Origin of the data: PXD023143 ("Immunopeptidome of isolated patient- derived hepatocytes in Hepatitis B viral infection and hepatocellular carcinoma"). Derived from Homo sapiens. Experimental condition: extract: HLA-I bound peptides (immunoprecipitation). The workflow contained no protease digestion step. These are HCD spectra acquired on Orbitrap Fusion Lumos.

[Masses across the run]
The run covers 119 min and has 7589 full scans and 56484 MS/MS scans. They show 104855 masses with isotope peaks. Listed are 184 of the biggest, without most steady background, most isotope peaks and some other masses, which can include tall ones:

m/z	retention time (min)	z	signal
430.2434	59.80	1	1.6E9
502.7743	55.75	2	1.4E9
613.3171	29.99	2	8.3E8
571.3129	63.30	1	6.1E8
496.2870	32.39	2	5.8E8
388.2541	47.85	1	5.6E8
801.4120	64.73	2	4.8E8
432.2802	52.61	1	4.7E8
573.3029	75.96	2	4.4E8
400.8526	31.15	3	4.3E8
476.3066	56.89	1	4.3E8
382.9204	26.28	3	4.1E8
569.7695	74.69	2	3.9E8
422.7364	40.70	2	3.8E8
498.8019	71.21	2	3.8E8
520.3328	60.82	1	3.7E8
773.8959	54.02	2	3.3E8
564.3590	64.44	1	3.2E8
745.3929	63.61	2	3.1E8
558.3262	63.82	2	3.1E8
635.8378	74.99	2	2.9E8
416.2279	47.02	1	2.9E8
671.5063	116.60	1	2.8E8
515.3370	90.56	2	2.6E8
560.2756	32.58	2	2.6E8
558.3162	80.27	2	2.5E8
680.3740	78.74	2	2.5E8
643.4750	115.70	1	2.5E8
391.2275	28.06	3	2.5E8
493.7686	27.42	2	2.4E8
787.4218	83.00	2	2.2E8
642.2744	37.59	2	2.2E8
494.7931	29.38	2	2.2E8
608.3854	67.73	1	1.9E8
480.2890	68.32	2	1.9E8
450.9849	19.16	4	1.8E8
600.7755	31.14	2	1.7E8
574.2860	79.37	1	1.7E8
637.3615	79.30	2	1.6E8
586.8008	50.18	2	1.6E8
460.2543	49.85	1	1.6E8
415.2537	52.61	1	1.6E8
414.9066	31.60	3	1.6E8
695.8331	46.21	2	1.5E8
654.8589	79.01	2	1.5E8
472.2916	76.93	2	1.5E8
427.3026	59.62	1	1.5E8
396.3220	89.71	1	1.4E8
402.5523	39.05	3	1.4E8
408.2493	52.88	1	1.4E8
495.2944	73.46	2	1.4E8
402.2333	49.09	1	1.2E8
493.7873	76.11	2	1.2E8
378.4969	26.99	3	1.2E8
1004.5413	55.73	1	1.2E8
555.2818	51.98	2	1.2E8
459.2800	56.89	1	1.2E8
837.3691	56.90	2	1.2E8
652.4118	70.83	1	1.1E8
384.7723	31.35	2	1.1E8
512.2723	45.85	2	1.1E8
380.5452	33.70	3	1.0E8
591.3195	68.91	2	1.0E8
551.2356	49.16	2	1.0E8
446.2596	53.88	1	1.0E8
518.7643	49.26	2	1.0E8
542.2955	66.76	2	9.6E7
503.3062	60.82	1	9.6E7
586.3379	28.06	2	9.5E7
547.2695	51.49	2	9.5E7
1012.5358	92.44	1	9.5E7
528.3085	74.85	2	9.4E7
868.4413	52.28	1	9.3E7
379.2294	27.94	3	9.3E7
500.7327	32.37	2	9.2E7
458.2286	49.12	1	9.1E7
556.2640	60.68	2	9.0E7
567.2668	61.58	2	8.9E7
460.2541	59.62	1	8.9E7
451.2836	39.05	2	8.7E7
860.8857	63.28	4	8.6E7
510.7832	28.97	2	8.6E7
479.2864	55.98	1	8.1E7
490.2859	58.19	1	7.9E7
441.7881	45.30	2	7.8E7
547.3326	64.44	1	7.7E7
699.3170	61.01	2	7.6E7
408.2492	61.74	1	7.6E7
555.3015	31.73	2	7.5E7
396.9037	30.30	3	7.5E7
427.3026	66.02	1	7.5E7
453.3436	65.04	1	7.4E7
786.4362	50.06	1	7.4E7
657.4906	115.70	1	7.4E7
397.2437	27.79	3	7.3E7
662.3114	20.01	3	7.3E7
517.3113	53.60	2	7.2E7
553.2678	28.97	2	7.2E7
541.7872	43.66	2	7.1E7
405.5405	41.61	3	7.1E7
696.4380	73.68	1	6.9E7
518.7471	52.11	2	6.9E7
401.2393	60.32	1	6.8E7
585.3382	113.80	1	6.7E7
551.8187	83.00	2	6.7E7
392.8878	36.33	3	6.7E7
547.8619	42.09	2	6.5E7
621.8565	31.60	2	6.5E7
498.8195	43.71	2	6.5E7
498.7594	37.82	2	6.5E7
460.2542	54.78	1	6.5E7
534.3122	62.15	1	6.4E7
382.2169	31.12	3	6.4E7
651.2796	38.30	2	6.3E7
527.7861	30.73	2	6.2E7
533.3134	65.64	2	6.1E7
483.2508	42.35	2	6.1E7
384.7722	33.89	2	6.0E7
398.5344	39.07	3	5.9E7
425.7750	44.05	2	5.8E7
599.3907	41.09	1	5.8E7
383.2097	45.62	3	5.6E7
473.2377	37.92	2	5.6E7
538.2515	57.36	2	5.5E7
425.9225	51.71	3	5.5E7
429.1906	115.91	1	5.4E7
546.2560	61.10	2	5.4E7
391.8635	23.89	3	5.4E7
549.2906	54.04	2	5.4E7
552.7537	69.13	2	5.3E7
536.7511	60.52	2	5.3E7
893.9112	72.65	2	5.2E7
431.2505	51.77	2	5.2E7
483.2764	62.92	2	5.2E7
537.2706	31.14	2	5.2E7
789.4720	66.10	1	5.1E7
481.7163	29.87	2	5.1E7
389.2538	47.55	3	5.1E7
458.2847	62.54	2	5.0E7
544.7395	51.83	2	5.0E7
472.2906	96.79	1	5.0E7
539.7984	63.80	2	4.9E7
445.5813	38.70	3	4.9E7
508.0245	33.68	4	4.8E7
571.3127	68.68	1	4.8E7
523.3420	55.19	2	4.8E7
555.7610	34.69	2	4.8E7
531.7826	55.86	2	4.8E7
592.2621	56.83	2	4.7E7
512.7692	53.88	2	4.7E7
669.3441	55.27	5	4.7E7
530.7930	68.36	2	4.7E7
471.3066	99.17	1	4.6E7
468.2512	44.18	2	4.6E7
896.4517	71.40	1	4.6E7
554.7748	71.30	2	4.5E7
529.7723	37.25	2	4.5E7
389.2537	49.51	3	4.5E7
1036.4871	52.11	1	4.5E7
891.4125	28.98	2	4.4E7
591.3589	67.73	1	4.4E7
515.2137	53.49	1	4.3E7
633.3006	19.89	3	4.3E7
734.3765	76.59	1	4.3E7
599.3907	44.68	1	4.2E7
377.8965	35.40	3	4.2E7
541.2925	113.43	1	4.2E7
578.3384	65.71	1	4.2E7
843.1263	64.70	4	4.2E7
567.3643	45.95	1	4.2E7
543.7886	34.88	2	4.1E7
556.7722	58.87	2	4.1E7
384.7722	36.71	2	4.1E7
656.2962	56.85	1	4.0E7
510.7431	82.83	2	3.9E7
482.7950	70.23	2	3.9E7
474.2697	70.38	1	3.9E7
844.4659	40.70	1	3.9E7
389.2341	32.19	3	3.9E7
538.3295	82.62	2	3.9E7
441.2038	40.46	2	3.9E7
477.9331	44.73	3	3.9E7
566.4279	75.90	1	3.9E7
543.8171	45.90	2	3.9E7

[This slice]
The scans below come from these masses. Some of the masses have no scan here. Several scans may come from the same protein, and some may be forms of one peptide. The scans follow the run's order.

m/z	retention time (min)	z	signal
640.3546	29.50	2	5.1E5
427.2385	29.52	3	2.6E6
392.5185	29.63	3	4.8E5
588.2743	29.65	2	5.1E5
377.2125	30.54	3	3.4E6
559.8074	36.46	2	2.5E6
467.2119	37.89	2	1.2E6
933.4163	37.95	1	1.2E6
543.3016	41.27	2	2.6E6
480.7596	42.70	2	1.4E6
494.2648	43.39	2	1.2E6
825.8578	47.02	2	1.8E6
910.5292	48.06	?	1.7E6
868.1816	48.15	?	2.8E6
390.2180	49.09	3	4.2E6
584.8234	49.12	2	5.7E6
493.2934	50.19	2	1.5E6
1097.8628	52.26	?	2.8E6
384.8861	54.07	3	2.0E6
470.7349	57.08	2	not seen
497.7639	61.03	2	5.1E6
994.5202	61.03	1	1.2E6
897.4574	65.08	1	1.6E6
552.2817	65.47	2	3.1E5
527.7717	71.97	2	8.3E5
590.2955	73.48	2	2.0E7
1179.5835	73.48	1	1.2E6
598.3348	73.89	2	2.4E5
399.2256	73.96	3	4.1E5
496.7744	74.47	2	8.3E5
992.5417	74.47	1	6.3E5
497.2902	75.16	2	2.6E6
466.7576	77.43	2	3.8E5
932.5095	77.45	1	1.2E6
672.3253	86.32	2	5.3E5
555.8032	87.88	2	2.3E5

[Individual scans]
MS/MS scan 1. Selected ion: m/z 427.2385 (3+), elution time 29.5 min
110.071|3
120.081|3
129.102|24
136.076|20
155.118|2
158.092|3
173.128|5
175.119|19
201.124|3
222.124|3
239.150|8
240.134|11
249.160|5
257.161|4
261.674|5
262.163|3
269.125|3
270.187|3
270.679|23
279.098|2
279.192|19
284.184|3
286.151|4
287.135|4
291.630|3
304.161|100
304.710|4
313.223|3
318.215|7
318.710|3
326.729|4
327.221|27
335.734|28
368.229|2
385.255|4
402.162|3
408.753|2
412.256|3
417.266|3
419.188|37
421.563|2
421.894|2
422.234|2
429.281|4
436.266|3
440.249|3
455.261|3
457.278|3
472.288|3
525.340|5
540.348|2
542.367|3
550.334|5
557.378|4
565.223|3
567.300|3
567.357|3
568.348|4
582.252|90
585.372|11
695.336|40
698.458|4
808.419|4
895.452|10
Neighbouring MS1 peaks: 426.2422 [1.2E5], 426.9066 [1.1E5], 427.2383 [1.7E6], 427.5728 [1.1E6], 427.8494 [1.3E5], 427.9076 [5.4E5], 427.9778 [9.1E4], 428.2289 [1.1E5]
Suggested sequence: KQKSILYDER
Certainty: 99%
Marked peaks:
b2-H2O++ 120.081
immonium Y 136.076
y1-NH3 158.092
internal-SI-CO 173.128
y1 175.119
internal-SI 201.124
b2-H2O 239.150
b2-NH3 240.134
b2 257.161
internal-YD 279.098
b5-H2O++ 284.184
y2-H2O 286.151
y2-NH3 287.135
y4++ 291.630
y2 304.161
b3-NH3 368.229
b3 385.255
y3-NH3 402.162
y3 419.188
precursor-NH3+++ 421.563
precursor-NH3+++ M+1 421.894
b4-NH3 455.261
internal-QKSI 457.278
b4 472.288
a5 557.378
y4-NH3 565.223
y9-H2O++ 567.300
b5-H2O 567.357
b5-NH3 568.348
y4 582.252
b5 585.372
y5 695.336
b6 698.458
y6 808.419
y7 895.452

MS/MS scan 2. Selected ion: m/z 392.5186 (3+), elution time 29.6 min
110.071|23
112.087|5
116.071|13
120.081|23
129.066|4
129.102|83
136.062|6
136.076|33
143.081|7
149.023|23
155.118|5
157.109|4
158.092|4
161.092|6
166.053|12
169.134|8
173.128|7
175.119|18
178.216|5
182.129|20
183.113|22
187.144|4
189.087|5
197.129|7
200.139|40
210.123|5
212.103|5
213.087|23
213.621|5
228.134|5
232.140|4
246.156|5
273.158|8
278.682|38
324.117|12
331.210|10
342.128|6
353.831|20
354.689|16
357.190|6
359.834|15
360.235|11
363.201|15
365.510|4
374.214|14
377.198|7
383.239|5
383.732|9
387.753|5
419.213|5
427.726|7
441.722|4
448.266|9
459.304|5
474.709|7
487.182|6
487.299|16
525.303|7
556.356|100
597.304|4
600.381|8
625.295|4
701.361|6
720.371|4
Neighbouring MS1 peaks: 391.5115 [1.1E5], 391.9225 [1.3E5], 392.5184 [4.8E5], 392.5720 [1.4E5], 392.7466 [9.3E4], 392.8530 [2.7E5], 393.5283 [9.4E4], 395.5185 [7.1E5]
Suggested sequence: KAKDFYEQM[Oxidation]
Certainty: 90%
Marked peaks:
immonium F 120.081
immonium Y 136.076
y1 166.053
b2-H2O 182.129
b2-NH3 183.113
b2 200.139
b4-NH3++ 213.621
b6++ 377.198
b7++ 441.722
Likely interfering peptide: RYKQLLQAR [z=3] - y1 175.119, y2 246.156, y3 374.214, b3 448.266, y4 487.299, y5 600.381

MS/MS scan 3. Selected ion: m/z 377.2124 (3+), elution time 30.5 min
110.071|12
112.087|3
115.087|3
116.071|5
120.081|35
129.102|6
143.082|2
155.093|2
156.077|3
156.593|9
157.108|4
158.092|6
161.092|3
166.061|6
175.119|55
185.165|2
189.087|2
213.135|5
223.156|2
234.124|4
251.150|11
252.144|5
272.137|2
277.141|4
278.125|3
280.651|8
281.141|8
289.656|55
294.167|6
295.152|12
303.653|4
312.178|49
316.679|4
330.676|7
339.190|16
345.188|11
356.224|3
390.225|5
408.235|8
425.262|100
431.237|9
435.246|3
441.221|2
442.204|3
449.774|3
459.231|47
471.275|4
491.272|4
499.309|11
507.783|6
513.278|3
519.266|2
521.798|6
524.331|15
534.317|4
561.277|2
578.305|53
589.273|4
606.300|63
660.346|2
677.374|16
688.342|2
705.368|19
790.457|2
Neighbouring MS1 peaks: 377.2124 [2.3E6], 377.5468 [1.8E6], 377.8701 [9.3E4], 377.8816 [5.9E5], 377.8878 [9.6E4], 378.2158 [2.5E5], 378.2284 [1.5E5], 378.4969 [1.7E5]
Suggested sequence: STRNFVIHR
Certainty: 99%
Marked peaks:
immonium H 110.071
immonium R-NH3 112.087
immonium F 120.081
y2++ 156.593
y1-H2O 157.108
y1-NH3 158.092
a2 161.092
y1 175.119
b2 189.087
y3++ 213.135
internal-IH-CO 223.156
internal-IH 251.150
y2-H2O 294.167
y2-NH3 295.152
b5++ 303.653
y2 312.178
b3 345.188
y3-NH3 408.235
y3 425.262
a4 431.237
b4-H2O 441.221
b4-NH3 442.204
b4 459.231
y7++ 471.275
internal-TRNF 519.266
y8++ 521.798
y4 524.331
a5 578.305
b5-NH3 589.273
b5 606.300
a6 677.374
b6-NH3 688.342
b6 705.368

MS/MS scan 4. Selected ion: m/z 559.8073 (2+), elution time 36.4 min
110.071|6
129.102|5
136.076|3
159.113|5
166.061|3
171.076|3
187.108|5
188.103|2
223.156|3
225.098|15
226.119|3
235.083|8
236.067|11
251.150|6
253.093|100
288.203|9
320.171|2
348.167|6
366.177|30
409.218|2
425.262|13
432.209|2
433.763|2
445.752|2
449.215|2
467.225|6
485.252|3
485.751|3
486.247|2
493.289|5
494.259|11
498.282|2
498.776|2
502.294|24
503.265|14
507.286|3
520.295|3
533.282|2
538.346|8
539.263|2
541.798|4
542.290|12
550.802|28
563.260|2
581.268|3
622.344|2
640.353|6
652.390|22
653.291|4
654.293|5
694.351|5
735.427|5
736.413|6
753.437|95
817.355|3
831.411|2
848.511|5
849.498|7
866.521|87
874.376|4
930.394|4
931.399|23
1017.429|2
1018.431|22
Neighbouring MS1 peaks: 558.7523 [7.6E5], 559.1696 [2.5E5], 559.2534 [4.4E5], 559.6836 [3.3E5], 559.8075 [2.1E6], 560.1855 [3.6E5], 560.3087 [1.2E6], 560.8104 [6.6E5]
Suggested sequence: DHLTNLHRL
Certainty: 99%
Marked peaks:
immonium H 110.071
internal-HL-CO 223.156
a2 225.098
b2-H2O 235.083
internal-HL 251.150
b2 253.093
y2 288.203
b3-H2O 348.167
b3 366.177
y3 425.262
y7++ 433.763
b4-H2O 449.215
b4 467.225
b8-H2O++ 485.252
b8-NH3++ 485.751
y8-H2O++ 493.289
b8++ 494.259
y8++ 502.294
y4 538.346
precursor-H2O++ 550.802
b5-H2O 563.260
b5 581.268
y5 652.390
b6 694.351
y6-H2O 735.427
y6-NH3 736.413
y6 753.437
b7 831.411
y7-H2O 848.511
y7-NH3 849.498
y7 866.521

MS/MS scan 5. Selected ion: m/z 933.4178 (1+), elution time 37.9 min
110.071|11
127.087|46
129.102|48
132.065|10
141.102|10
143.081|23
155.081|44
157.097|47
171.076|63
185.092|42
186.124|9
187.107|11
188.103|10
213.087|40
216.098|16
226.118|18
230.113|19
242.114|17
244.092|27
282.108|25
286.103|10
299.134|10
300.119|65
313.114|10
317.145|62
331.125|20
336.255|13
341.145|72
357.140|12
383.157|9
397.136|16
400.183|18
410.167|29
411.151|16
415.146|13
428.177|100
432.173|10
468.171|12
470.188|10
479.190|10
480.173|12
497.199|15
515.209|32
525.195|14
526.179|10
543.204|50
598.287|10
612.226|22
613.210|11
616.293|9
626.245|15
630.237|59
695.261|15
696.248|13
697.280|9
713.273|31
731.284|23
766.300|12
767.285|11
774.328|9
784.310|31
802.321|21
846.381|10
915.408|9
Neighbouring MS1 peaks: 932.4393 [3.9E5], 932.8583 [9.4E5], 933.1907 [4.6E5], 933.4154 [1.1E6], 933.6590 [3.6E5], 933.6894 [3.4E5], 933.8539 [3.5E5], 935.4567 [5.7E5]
Suggested sequence: SPDQSDTAL
Certainty: 99%
Marked peaks:
a2 157.097
b2 185.092
b3 300.119
internal-DQS-H2O 313.114
internal-DQS 331.125
internal-PDQ 341.145
a4 400.183
b4-H2O 410.167
b4-NH3 411.151
b4 428.177
internal-QSDT 432.173
b5-H2O 497.199
b5 515.209
internal-PDQSD 543.204
b6-H2O 612.226
b6-NH3 613.210
y6-H2O 616.293
b6 630.237
b7-H2O 713.273
b7 731.284
a8 774.328
b8-H2O 784.310
b8 802.321
y8 846.381
precursor-H2O 915.408

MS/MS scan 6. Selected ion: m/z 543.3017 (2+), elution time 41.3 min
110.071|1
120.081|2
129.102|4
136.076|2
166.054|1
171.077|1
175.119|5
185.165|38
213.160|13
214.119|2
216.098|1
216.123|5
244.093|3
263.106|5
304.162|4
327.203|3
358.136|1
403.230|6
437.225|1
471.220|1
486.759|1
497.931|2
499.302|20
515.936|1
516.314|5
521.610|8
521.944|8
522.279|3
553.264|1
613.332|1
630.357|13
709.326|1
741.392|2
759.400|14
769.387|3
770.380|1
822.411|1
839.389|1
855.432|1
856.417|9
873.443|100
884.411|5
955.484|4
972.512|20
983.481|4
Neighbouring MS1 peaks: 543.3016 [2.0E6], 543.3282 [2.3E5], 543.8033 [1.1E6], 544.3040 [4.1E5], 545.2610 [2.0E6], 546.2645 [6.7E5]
Suggested sequence: IVNENLVER
Certainty: 99%
Marked peaks:
y1 175.119
a2 185.165
b2 213.160
internal-VN 214.119
internal-NE-CO 216.098
internal-NE 244.093
y2 304.162
b3 327.203
internal-NEN 358.136
y3 403.230
y7++ 437.225
internal-NENL 471.220
y8++ 486.759
y4 516.314
b5-NH3 553.264
y5-NH3 613.332
y5 630.357
y6-H2O 741.392
y6 759.400
y7-H2O 855.432
y7-NH3 856.417
y7 873.443
y8-NH3 955.484
y8 972.512

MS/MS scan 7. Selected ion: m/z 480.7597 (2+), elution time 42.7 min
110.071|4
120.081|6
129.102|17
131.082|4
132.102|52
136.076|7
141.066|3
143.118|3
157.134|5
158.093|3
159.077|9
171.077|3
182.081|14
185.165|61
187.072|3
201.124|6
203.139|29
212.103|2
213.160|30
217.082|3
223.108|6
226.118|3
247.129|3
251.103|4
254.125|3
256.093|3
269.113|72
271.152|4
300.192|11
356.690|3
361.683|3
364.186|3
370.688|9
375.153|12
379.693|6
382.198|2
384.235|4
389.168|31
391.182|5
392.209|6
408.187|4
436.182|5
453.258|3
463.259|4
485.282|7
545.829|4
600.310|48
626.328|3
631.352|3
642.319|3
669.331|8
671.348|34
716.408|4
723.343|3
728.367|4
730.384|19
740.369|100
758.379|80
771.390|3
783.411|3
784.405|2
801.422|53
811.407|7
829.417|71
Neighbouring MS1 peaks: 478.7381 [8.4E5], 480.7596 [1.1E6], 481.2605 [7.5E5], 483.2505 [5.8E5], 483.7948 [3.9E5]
Suggested sequence: NRITDASAL
Certainty: 99%
Marked peaks:
internal-AS-CO 131.082
y1 132.102
internal-AS-H2O 141.066
internal-AS 159.077
internal-DA 187.072
y2 203.139
internal-TD 217.082
b2-NH3 254.125
b2 271.152
b7-H2O++ 370.688
internal-TDAS 375.153
b7++ 379.693
b3 384.235
b4 485.282
b5 600.310
b6 671.348
a7 730.384
b7-H2O 740.369
b7 758.379
a8 801.422
b8-H2O 811.407
b8 829.417

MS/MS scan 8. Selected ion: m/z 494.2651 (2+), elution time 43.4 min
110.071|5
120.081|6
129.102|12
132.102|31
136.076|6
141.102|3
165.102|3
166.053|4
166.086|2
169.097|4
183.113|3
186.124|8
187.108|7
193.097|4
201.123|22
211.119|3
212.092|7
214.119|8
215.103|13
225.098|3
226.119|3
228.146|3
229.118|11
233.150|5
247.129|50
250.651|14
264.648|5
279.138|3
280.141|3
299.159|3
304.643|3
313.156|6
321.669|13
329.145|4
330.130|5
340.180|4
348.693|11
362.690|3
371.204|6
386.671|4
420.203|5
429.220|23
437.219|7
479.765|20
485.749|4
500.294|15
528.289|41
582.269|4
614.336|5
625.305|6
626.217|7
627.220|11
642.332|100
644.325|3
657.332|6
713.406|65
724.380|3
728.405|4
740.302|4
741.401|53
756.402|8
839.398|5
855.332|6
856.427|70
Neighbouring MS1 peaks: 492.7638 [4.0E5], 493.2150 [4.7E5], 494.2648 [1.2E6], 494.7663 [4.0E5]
Suggested sequence: ARSNVNVDL
Certainty: 99%
Marked peaks:
y1 132.102
internal-NV-CO 186.124
internal-VD-CO 187.108
b2-NH3 211.119
internal-NV 214.119
internal-VD 215.103
b2 228.146
y2-H2O 229.118
y2 247.129
b5++ 264.648
b6-NH3++ 313.156
b6++ 321.669
internal-NVD 329.145
b7-NH3++ 362.690
b7++ 371.204
b8-NH3++ 420.203
b4 429.220
precursor-NH3++ 485.749
a5 500.294
b5 528.289
a6 614.336
b6-NH3 625.305
b6 642.332
a7 713.406
b7-NH3 724.380
b7 741.401
b8-NH3 839.398
b8 856.427

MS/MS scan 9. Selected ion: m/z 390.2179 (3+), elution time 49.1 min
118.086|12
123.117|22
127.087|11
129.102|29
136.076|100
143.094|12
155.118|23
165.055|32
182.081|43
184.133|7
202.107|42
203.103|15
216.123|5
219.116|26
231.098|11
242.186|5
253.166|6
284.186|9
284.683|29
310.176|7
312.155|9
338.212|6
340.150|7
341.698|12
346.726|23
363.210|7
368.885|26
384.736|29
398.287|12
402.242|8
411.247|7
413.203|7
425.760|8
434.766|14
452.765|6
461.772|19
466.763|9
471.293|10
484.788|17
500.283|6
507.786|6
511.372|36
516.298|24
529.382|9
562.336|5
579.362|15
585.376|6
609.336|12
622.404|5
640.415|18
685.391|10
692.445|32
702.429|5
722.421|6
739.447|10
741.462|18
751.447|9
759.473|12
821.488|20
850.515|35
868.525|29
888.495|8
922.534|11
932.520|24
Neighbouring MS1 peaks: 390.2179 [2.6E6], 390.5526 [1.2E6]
Suggested sequence: M[Oxidation]VTEIRLKY
Certainty: 99%
Marked peaks:
immonium Y 136.076
y1 182.081
a2 219.116
y2 310.176
y5-NH3++ 338.212
y5++ 346.726
precursor-CH4SO+++ 368.885
internal-RLK 398.287
y6-H2O++ 402.242
y6++ 411.247
b4-CH4SO 413.203
y7-H2O++ 452.765
y7++ 461.772
internal-TEIR 500.283
internal-IRLK 511.372
y4-NH3 562.336
y4 579.362
y5 692.445
y6 821.488
y7 922.534

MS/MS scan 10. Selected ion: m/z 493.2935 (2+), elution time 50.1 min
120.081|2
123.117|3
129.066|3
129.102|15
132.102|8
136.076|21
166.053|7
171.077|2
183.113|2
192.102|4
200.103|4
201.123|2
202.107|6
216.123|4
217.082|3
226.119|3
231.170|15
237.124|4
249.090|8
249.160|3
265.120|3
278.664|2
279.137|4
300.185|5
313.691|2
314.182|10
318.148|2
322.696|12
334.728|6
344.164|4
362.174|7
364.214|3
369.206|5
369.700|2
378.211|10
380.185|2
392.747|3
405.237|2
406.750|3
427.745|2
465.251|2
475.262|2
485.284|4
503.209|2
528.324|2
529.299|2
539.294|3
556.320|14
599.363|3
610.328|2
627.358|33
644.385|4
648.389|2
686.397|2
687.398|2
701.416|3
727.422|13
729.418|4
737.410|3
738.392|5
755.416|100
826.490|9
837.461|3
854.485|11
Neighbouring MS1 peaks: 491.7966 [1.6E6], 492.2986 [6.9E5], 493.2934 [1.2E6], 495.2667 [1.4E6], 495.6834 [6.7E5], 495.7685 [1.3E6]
Suggested sequence: QRLSAAQVL
Certainty: 99%
Marked peaks:
y1 132.102
internal-LS-H2O 183.113
internal-AQ 200.103
internal-LS 201.123
y2 231.170
b5++ 278.664
b6++ 314.182
b7-H2O++ 369.206
b7-NH3++ 369.700
b7++ 378.211
b8++ 427.745
b4 485.284
a5 528.324
b5-NH3 539.294
b5 556.320
a6 599.363
b6-NH3 610.328
b6 627.358
y7 701.416
a7 727.422
b7-H2O 737.410
b7-NH3 738.392
b7 755.416
a8 826.490
b8-NH3 837.461
b8 854.485

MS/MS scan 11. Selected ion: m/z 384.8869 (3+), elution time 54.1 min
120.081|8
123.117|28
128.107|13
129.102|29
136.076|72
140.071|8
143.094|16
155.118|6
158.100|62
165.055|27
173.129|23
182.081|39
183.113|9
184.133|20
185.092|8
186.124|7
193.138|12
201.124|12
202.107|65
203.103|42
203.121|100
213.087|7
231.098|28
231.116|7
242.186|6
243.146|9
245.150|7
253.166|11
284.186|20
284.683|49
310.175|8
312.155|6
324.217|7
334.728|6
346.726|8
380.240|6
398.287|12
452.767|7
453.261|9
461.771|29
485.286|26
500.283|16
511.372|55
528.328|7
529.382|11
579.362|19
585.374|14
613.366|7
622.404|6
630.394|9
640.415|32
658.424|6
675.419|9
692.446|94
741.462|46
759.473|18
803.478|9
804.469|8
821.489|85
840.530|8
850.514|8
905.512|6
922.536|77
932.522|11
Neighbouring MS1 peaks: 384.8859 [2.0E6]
Compared with scan 9, the neutral mass is about 15.99 Da lighter. Shared peaks include that scan's y1, y2, y4, y5, y5++, y6, y7 and y7++.
Suggested sequence: MVTEIRLKY
Certainty: 99%
Marked peaks:
immonium Y 136.076
internal-VT-CO 173.129
y1 182.081
internal-VT-H2O 183.113
internal-VT 201.124
internal-TE-CO 203.103
a2 203.121
internal-TE-H2O 213.087
internal-TE 231.098
b2 231.116
internal-LK 242.186
y2 310.175
y5++ 346.726
internal-RLK 398.287
y7-H2O++ 452.767
y7-NH3++ 453.261
y7++ 461.771
internal-TEIR 500.283
internal-IRLK 511.372
y4 579.362
y5-NH3 675.419
y5 692.446
y6-H2O 803.478
y6-NH3 804.469
y6 821.489
y7-NH3 905.512
y7 922.536

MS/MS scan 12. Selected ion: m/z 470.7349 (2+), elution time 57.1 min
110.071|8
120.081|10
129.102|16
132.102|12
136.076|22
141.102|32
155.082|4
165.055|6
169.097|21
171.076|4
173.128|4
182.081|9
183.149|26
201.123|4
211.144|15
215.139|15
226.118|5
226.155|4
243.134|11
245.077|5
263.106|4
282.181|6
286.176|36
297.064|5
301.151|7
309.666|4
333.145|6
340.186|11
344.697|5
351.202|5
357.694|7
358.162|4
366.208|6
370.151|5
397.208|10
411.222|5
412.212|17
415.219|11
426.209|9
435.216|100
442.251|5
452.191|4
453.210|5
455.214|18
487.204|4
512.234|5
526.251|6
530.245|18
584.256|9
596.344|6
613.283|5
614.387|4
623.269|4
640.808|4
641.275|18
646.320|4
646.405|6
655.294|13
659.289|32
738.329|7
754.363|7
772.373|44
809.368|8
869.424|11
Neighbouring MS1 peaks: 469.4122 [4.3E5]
Suggested sequence: ELPADPDAL
Certainty: 90%
Marked peaks:
y1 132.102
a2 215.139
b2 243.134
b3 340.186
y4-H2O 397.208
b4 411.222
y4 415.219
y5-H2O 512.234
b5 526.251
y5 530.245
b7 738.329
b8 809.368

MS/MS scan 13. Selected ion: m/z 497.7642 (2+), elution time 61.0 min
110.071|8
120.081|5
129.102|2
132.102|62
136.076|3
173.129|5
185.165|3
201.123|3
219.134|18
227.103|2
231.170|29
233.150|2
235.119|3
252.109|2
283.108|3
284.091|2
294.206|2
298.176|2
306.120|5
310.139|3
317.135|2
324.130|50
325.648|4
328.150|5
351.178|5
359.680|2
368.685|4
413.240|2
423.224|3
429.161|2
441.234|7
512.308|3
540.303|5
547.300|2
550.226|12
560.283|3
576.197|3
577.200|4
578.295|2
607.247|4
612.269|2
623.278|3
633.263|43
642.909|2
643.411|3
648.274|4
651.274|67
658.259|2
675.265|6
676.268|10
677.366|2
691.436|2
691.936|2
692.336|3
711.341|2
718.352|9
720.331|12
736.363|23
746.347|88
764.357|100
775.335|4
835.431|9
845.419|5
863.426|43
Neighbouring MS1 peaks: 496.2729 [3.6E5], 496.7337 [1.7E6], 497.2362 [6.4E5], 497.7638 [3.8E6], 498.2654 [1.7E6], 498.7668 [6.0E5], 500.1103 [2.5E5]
Suggested sequence: DAHPETIVL
Certainty: 99%
Marked peaks:
immonium H 110.071
y1 132.102
internal-PE 227.103
y2 231.170
internal-HP 235.119
b3-H2O 306.120
internal-PET-H2O 310.139
b6-H2O++ 317.135
b3 324.130
internal-PET 328.150
internal-PETI 441.234
internal-PETIV 540.303
b5 550.226
a6 623.278
b6-H2O 633.263
b6 651.274
a7 736.363
b7-H2O 746.347
b7 764.357
a8 835.431
b8-H2O 845.419
b8 863.426

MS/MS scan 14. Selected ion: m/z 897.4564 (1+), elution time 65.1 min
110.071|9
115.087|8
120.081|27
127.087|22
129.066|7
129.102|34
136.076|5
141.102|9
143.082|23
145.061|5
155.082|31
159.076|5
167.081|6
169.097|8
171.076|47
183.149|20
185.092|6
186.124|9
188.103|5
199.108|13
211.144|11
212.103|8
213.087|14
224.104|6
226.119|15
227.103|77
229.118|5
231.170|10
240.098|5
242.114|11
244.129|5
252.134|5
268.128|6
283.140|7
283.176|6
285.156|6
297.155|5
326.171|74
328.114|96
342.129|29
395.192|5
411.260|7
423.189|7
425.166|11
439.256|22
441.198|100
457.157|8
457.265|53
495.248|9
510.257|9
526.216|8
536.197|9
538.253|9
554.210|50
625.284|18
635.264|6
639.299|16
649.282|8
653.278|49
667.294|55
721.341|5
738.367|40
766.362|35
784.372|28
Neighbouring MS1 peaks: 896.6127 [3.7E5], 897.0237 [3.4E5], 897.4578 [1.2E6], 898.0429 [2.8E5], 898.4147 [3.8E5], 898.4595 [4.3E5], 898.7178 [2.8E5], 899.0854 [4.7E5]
Suggested sequence: LPDDPEVL
Certainty: 99%
Marked peaks:
a2 183.149
b2 211.144
y2 231.170
b3 326.171
internal-PDD 328.114
internal-DPE 342.129
b4-H2O 423.189
internal-PDDP 425.166
y4-H2O 439.256
b4 441.198
internal-DDPE 457.157
y4 457.265
a5 510.257
b5 538.253
internal-PDDPE 554.210
a6 639.299
b6-H2O 649.282
internal-PDDPEV 653.278
b6 667.294
a7 738.367
b7 766.362
y7 784.372

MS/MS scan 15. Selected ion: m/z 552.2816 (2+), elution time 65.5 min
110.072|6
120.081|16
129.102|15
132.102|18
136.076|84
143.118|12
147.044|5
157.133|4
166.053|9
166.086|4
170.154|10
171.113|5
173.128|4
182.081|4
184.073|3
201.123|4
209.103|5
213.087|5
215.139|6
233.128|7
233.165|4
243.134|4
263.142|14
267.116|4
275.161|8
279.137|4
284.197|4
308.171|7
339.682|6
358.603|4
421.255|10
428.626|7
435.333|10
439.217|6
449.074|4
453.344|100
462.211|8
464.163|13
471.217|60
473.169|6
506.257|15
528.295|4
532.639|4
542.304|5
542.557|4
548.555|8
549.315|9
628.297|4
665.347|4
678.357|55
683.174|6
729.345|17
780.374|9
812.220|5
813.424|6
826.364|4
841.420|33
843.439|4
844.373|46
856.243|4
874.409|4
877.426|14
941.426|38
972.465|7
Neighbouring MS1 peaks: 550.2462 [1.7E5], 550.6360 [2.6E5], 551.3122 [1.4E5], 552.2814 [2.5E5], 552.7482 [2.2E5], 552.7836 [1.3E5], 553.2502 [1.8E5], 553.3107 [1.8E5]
Suggested sequence: HAVIQEYML
Certainty: 99%
Marked peaks:
immonium H 110.072
y1 132.102
immonium Y 136.076
b2 209.103
y2 263.142
b5++ 275.161
internal-AVI 284.197
b3 308.171
b6++ 339.682
b4 421.255
b5 549.315
b6 678.357
a7 813.424
b7 841.420
b8 972.465

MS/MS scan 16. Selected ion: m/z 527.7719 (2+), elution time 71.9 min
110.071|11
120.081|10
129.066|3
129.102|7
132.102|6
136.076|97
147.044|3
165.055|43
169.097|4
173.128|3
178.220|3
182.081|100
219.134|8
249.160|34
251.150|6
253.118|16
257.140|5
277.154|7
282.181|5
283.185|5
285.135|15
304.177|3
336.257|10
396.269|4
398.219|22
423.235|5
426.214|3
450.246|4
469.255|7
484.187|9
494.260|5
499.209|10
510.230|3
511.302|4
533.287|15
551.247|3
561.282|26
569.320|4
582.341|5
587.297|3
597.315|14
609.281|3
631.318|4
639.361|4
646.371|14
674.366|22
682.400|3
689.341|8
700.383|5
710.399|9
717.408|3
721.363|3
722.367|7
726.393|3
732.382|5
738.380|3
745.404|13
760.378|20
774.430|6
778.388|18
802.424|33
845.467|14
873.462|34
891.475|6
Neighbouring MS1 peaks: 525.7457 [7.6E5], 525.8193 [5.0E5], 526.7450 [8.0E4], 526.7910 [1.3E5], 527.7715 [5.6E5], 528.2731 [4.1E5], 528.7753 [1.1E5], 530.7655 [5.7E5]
Suggested sequence: YLFHIAGAY
Certainty: 99%
Marked peaks:
immonium H 110.071
immonium F 120.081
internal-AG 129.066
immonium Y 136.076
y1 182.081
a2 249.160
internal-HI 251.150
y2 253.118
internal-FH-CO 257.140
b2 277.154
internal-FH 285.135
internal-LFH 398.219
internal-FHIA 469.255
y5 494.260
internal-LFHI 511.302
a4 533.287
b4 561.282
y6 631.318
a5 646.371
b5 674.366
a6 717.408
b6 745.404
a7 774.430
y7 778.388
b7 802.424
a8 845.467
b8 873.462
y8 891.475

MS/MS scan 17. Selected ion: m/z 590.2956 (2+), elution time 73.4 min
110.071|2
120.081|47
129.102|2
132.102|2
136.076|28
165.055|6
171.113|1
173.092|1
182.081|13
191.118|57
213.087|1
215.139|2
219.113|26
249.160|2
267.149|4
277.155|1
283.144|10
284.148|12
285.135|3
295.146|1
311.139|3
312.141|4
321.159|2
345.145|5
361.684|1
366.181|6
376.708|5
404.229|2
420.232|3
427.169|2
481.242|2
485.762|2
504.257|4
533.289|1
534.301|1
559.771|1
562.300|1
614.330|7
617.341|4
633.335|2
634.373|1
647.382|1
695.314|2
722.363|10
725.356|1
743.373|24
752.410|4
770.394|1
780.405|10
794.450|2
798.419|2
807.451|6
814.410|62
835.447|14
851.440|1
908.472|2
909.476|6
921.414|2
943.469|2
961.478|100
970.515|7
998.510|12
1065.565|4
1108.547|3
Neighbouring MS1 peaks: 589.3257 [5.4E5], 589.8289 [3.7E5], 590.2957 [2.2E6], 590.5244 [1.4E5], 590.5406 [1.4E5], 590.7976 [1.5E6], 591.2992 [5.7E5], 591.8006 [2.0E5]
Suggested sequence: AFFAERLYY
Certainty: 99%
Marked peaks:
immonium F 120.081
immonium Y 136.076
y1 182.081
a2 191.118
b2 219.113
internal-LY-CO 249.160
internal-FF-CO 267.149
internal-LY 277.155
internal-FF 295.146
y2 345.145
b6++ 361.684
b3 366.181
y7++ 481.242
internal-FAER 504.257
internal-ERLY 562.300
y4 614.330
b6 722.363
y5-H2O 725.356
y5 743.373
a7 807.451
y6 814.410
b7 835.447
y7-H2O 943.469
y7 961.478
a8 970.515
b8 998.510
y8 1108.547

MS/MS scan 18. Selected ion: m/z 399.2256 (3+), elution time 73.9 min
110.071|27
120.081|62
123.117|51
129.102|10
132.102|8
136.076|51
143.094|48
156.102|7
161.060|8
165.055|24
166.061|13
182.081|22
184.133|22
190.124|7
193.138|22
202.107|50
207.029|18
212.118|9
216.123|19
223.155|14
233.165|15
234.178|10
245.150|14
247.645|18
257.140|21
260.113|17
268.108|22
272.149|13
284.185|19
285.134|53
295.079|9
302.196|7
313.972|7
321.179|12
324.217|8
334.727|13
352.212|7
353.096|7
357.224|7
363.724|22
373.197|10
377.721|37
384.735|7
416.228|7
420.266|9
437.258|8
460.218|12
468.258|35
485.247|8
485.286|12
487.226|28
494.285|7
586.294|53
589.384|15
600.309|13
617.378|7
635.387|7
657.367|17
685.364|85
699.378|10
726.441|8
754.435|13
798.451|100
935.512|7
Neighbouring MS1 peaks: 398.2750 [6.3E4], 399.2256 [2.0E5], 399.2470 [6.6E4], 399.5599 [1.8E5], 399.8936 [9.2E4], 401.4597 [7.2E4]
Suggested sequence: LFHISRLFY
Certainty: 99%
Marked peaks:
immonium H 110.071
immonium F 120.081
immonium Y 136.076
y1 182.081
a2 233.165
internal-ISR 357.224
b6++ 377.721
y7++ 468.258
internal-FHIS 485.247
internal-HISR 494.285
y5 685.364
a6 726.441
b6 754.435
y6 798.451
y7 935.512

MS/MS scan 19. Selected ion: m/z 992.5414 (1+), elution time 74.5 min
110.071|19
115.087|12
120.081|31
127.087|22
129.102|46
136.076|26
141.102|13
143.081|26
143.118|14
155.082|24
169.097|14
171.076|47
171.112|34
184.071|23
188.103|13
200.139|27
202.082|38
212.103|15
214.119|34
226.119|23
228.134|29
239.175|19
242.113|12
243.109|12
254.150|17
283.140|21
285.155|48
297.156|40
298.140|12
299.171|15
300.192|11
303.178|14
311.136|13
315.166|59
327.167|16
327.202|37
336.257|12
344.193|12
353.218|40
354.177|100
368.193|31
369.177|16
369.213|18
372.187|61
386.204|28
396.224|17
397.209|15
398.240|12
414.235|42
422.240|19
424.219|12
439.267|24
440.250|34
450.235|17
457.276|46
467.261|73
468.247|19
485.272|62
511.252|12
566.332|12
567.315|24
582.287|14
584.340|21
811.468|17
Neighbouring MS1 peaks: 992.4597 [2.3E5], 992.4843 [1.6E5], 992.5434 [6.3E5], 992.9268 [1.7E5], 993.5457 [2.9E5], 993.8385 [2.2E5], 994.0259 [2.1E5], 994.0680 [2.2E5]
Suggested sequence: NVTGIVQVY
Certainty: 90%
Marked peaks:
immonium Y 136.076
b2 214.119
b3 315.166
internal-VQV 327.202
a4 344.193
b4-H2O 354.177
b4 372.187
internal-GIVQ 398.240
a5 457.276
b5-H2O 467.261
b5-NH3 468.247
b5 485.272
b6-H2O 566.332
b6-NH3 567.315
b6 584.340
b8 811.468

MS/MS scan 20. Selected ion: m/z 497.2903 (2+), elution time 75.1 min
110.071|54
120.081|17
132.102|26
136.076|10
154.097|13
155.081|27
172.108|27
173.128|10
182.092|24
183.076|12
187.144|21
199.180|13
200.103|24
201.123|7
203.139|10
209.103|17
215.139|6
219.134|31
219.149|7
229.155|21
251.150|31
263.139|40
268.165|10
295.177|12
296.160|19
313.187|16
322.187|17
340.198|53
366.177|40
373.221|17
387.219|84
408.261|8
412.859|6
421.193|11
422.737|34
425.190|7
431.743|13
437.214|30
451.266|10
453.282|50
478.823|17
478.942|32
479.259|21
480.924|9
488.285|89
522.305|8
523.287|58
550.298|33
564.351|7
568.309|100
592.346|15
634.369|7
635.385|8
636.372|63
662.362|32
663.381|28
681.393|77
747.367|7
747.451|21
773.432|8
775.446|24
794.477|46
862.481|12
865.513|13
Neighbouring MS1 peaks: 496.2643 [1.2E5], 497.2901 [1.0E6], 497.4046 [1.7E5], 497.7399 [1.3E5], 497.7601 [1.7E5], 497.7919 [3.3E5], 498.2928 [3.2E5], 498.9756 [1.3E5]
Suggested sequence: QALLDLHAL
Certainty: 99%
Marked peaks:
immonium H 110.071
y1 132.102
a2 172.108
b2-H2O 182.092
b2-NH3 183.076
b2 200.103
y2 203.139
internal-HA 209.103
internal-LH 251.150
b3-H2O 295.177
b3-NH3 296.160
b3 313.187
y3-H2O 322.187
y3 340.198
internal-DLH 366.177
b7-H2O++ 387.219
b4-H2O 408.261
b8-H2O++ 422.737
b8++ 431.743
internal-DLHA 437.214
y4 453.282
internal-LDLH 479.259
precursor-H2O++ 488.285
b5-H2O 523.287
y5-H2O 550.298
y5 568.309
b6-H2O 636.372
y6-H2O 663.381
y6 681.393
b7-H2O 773.432
y7 794.477
b8 862.481
y8 865.513

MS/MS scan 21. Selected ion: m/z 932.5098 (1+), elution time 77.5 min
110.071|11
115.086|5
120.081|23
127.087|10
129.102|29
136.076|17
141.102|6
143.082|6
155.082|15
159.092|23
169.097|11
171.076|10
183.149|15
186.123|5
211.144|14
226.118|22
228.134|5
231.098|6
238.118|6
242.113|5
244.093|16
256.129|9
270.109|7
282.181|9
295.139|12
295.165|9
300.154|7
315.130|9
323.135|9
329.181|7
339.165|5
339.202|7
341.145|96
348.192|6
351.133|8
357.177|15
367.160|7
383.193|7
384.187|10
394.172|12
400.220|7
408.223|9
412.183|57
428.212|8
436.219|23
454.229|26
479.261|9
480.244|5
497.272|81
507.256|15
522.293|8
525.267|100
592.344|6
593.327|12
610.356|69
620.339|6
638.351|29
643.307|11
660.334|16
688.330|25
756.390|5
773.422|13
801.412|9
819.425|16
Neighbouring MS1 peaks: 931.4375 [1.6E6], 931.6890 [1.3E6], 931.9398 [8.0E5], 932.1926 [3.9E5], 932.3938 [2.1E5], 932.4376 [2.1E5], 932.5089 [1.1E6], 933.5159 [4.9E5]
Suggested sequence: LPAGDALYL
Certainty: 99%
Marked peaks:
immonium Y 136.076
a2 183.149
b2 211.144
internal-PAG 226.118
internal-AGD 244.093
b3 282.181
y2 295.165
internal-DAL 300.154
internal-AGDA 315.130
b4 339.202
internal-PAGD 341.145
internal-ALY 348.192
internal-GDAL 357.177
internal-PAGDA 412.183
b5-H2O 436.219
b5 454.229
a6 497.272
b6-H2O 507.256
b6 525.267
a7 610.356
b7-H2O 620.339
b7 638.351
a8 773.422
b8 801.412
y8 819.425

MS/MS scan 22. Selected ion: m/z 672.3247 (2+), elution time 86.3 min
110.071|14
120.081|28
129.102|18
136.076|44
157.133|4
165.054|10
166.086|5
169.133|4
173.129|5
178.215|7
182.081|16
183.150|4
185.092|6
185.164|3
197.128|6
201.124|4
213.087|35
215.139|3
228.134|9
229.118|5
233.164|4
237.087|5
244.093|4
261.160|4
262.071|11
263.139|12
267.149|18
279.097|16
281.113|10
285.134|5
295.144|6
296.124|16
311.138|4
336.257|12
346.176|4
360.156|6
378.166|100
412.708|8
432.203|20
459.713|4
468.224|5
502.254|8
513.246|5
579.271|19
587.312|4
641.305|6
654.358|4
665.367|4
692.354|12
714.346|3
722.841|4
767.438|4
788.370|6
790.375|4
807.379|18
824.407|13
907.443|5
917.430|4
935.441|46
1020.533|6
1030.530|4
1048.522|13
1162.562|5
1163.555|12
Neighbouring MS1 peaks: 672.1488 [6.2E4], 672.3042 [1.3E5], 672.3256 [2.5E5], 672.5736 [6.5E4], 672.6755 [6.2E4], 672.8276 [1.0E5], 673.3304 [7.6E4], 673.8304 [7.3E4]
Suggested sequence: FFHFLDQLNY
Certainty: 99%
Marked peaks:
immonium H 110.071
immonium F 120.081
immonium Y 136.076
y1 182.081
internal-LD-CO 201.124
internal-LN 228.134
internal-LD 229.118
internal-FL-CO 233.164
internal-DQ 244.093
internal-FL 261.160
a2 267.149
y2-NH3 279.097
internal-FH 285.134
b2 295.144
y2 296.124
b3 432.203
b7-NH3++ 459.713
b7++ 468.224
internal-HFLD 513.246
b4 579.271
b5 692.354
b6 807.379
a7 907.443
b7-H2O 917.430
b7 935.441
a8 1020.533
b8 1048.522
b9 1162.562

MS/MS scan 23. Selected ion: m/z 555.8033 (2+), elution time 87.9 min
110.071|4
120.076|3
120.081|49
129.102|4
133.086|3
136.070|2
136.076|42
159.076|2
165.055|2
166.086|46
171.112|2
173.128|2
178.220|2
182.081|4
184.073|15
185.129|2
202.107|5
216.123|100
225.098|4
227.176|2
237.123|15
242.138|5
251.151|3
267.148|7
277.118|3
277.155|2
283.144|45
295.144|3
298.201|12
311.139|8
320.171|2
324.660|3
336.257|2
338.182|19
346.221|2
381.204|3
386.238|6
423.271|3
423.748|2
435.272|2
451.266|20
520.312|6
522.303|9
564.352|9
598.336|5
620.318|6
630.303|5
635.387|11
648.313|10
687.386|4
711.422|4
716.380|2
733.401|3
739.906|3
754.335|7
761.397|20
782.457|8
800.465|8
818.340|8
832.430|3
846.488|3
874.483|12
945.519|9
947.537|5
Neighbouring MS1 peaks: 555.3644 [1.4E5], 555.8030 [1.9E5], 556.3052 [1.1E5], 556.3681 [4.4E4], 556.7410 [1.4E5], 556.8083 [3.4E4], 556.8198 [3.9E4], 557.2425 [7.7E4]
Suggested sequence: YFISHILAF
Certainty: 98%
Marked peaks:
immonium H 110.071
immonium F 120.081
immonium Y 136.076
y1 166.086
internal-LA 185.129
internal-SH 225.098
internal-IL 227.176
y2 237.123
internal-HI 251.151
a2 283.144
b2 311.139
internal-ISH-H2O 320.171
b5++ 324.660
internal-ISH 338.182
b6++ 381.204
internal-HILA 435.272
internal-ISHI 451.266
a5 620.318
b5-H2O 630.303
b5 648.313
y6 687.386
a6 733.401
b6 761.397
y7-H2O 782.457
y7 800.465
a7 846.488
b7 874.483
b8 945.519
y8 947.537

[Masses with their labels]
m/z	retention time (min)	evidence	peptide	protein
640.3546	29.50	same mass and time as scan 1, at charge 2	KQKSILYDER	PSMA2
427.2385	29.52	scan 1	KQKSILYDER	PSMA2
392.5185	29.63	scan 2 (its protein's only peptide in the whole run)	KAKDFYEQM[Oxidation]	JRK (rests on one peptide)
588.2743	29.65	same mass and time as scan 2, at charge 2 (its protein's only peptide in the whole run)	KAKDFYEQM[Oxidation]	JRK (rests on one peptide)
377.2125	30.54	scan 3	STRNFVIHR	ARHGEF2
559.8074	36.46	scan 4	DHLTNLHRL	FTL
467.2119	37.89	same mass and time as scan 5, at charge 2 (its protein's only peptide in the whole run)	SPDQSDTAL	PGM2L1 (rests on one peptide)
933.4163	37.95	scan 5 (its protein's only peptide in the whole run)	SPDQSDTAL	PGM2L1 (rests on one peptide)
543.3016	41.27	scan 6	IVNENLVER	RRM2B (or a close relative)
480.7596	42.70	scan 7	NRITDASAL	XPO6
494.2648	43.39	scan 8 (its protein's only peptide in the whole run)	ARSNVNVDL	ARHGAP35 (rests on one peptide)
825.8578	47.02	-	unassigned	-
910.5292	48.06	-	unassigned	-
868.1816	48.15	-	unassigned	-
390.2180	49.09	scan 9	M[Oxidation]VTEIRLKY	SF3B3
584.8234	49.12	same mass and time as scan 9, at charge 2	M[Oxidation]VTEIRLKY	SF3B3
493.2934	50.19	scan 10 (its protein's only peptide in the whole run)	QRLSAAQVL	MKNK2 (or a close relative) (rests on one peptide)
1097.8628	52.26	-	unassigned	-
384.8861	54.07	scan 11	MVTEIRLKY	SF3B3
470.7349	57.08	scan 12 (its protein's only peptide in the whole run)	ELPADPDAL	NEURL1B (rests on one peptide)
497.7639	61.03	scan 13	DAHPETIVL	ITPK1
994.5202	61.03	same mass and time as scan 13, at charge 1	DAHPETIVL	ITPK1
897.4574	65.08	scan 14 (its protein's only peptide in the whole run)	LPDDPEVL	RNF152 (rests on one peptide)
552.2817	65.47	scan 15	HAVIQEYML	TRAM1
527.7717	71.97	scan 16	YLFHIAGAY	TRAM1
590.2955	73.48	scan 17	AFFAERLYY	ANXA7
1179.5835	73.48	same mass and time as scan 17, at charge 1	AFFAERLYY	ANXA7
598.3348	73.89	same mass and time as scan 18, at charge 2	LFHISRLFY	TRAM1
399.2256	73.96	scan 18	LFHISRLFY	TRAM1
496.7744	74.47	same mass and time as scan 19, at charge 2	NVTGIVQVY	-
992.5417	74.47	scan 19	NVTGIVQVY	-
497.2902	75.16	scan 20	QALLDLHAL	FTL
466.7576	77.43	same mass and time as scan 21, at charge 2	LPAGDALYL	ARHGEF2
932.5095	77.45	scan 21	LPAGDALYL	ARHGEF2
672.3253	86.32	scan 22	FFHFLDQLNY	STAT2
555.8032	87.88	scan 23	YFISHILAF	RRM2B

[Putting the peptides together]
- Scans 3 and 21: 2 peptides of Rho guanine nucleotide exchange factor 2 (ARHGEF2, Q92974). These scans cover residues 309-317 and 887-895 of its 986 residues.
- Scans 4 and 20: 2 peptides of Ferritin light chain (FTL, P02792). These scans cover residues 109-117 and 147-155 of its 175 residues.
- Scans 6 and 23: 2 peptides of Ribonucleoside-diphosphate reductase subunit M2 B (RRM2B, Q7LG56). These scans cover residues 87-95 and 102-110 of its 351 residues. 1 of the peptides could also come from a close relative.
- Scans 15, 16 and 18: 3 peptides of Translocating chain-associated membrane protein 1 (TRAM1, Q15629). These scans cover residues 94-102, 203-211 and 232-240 of its 374 residues.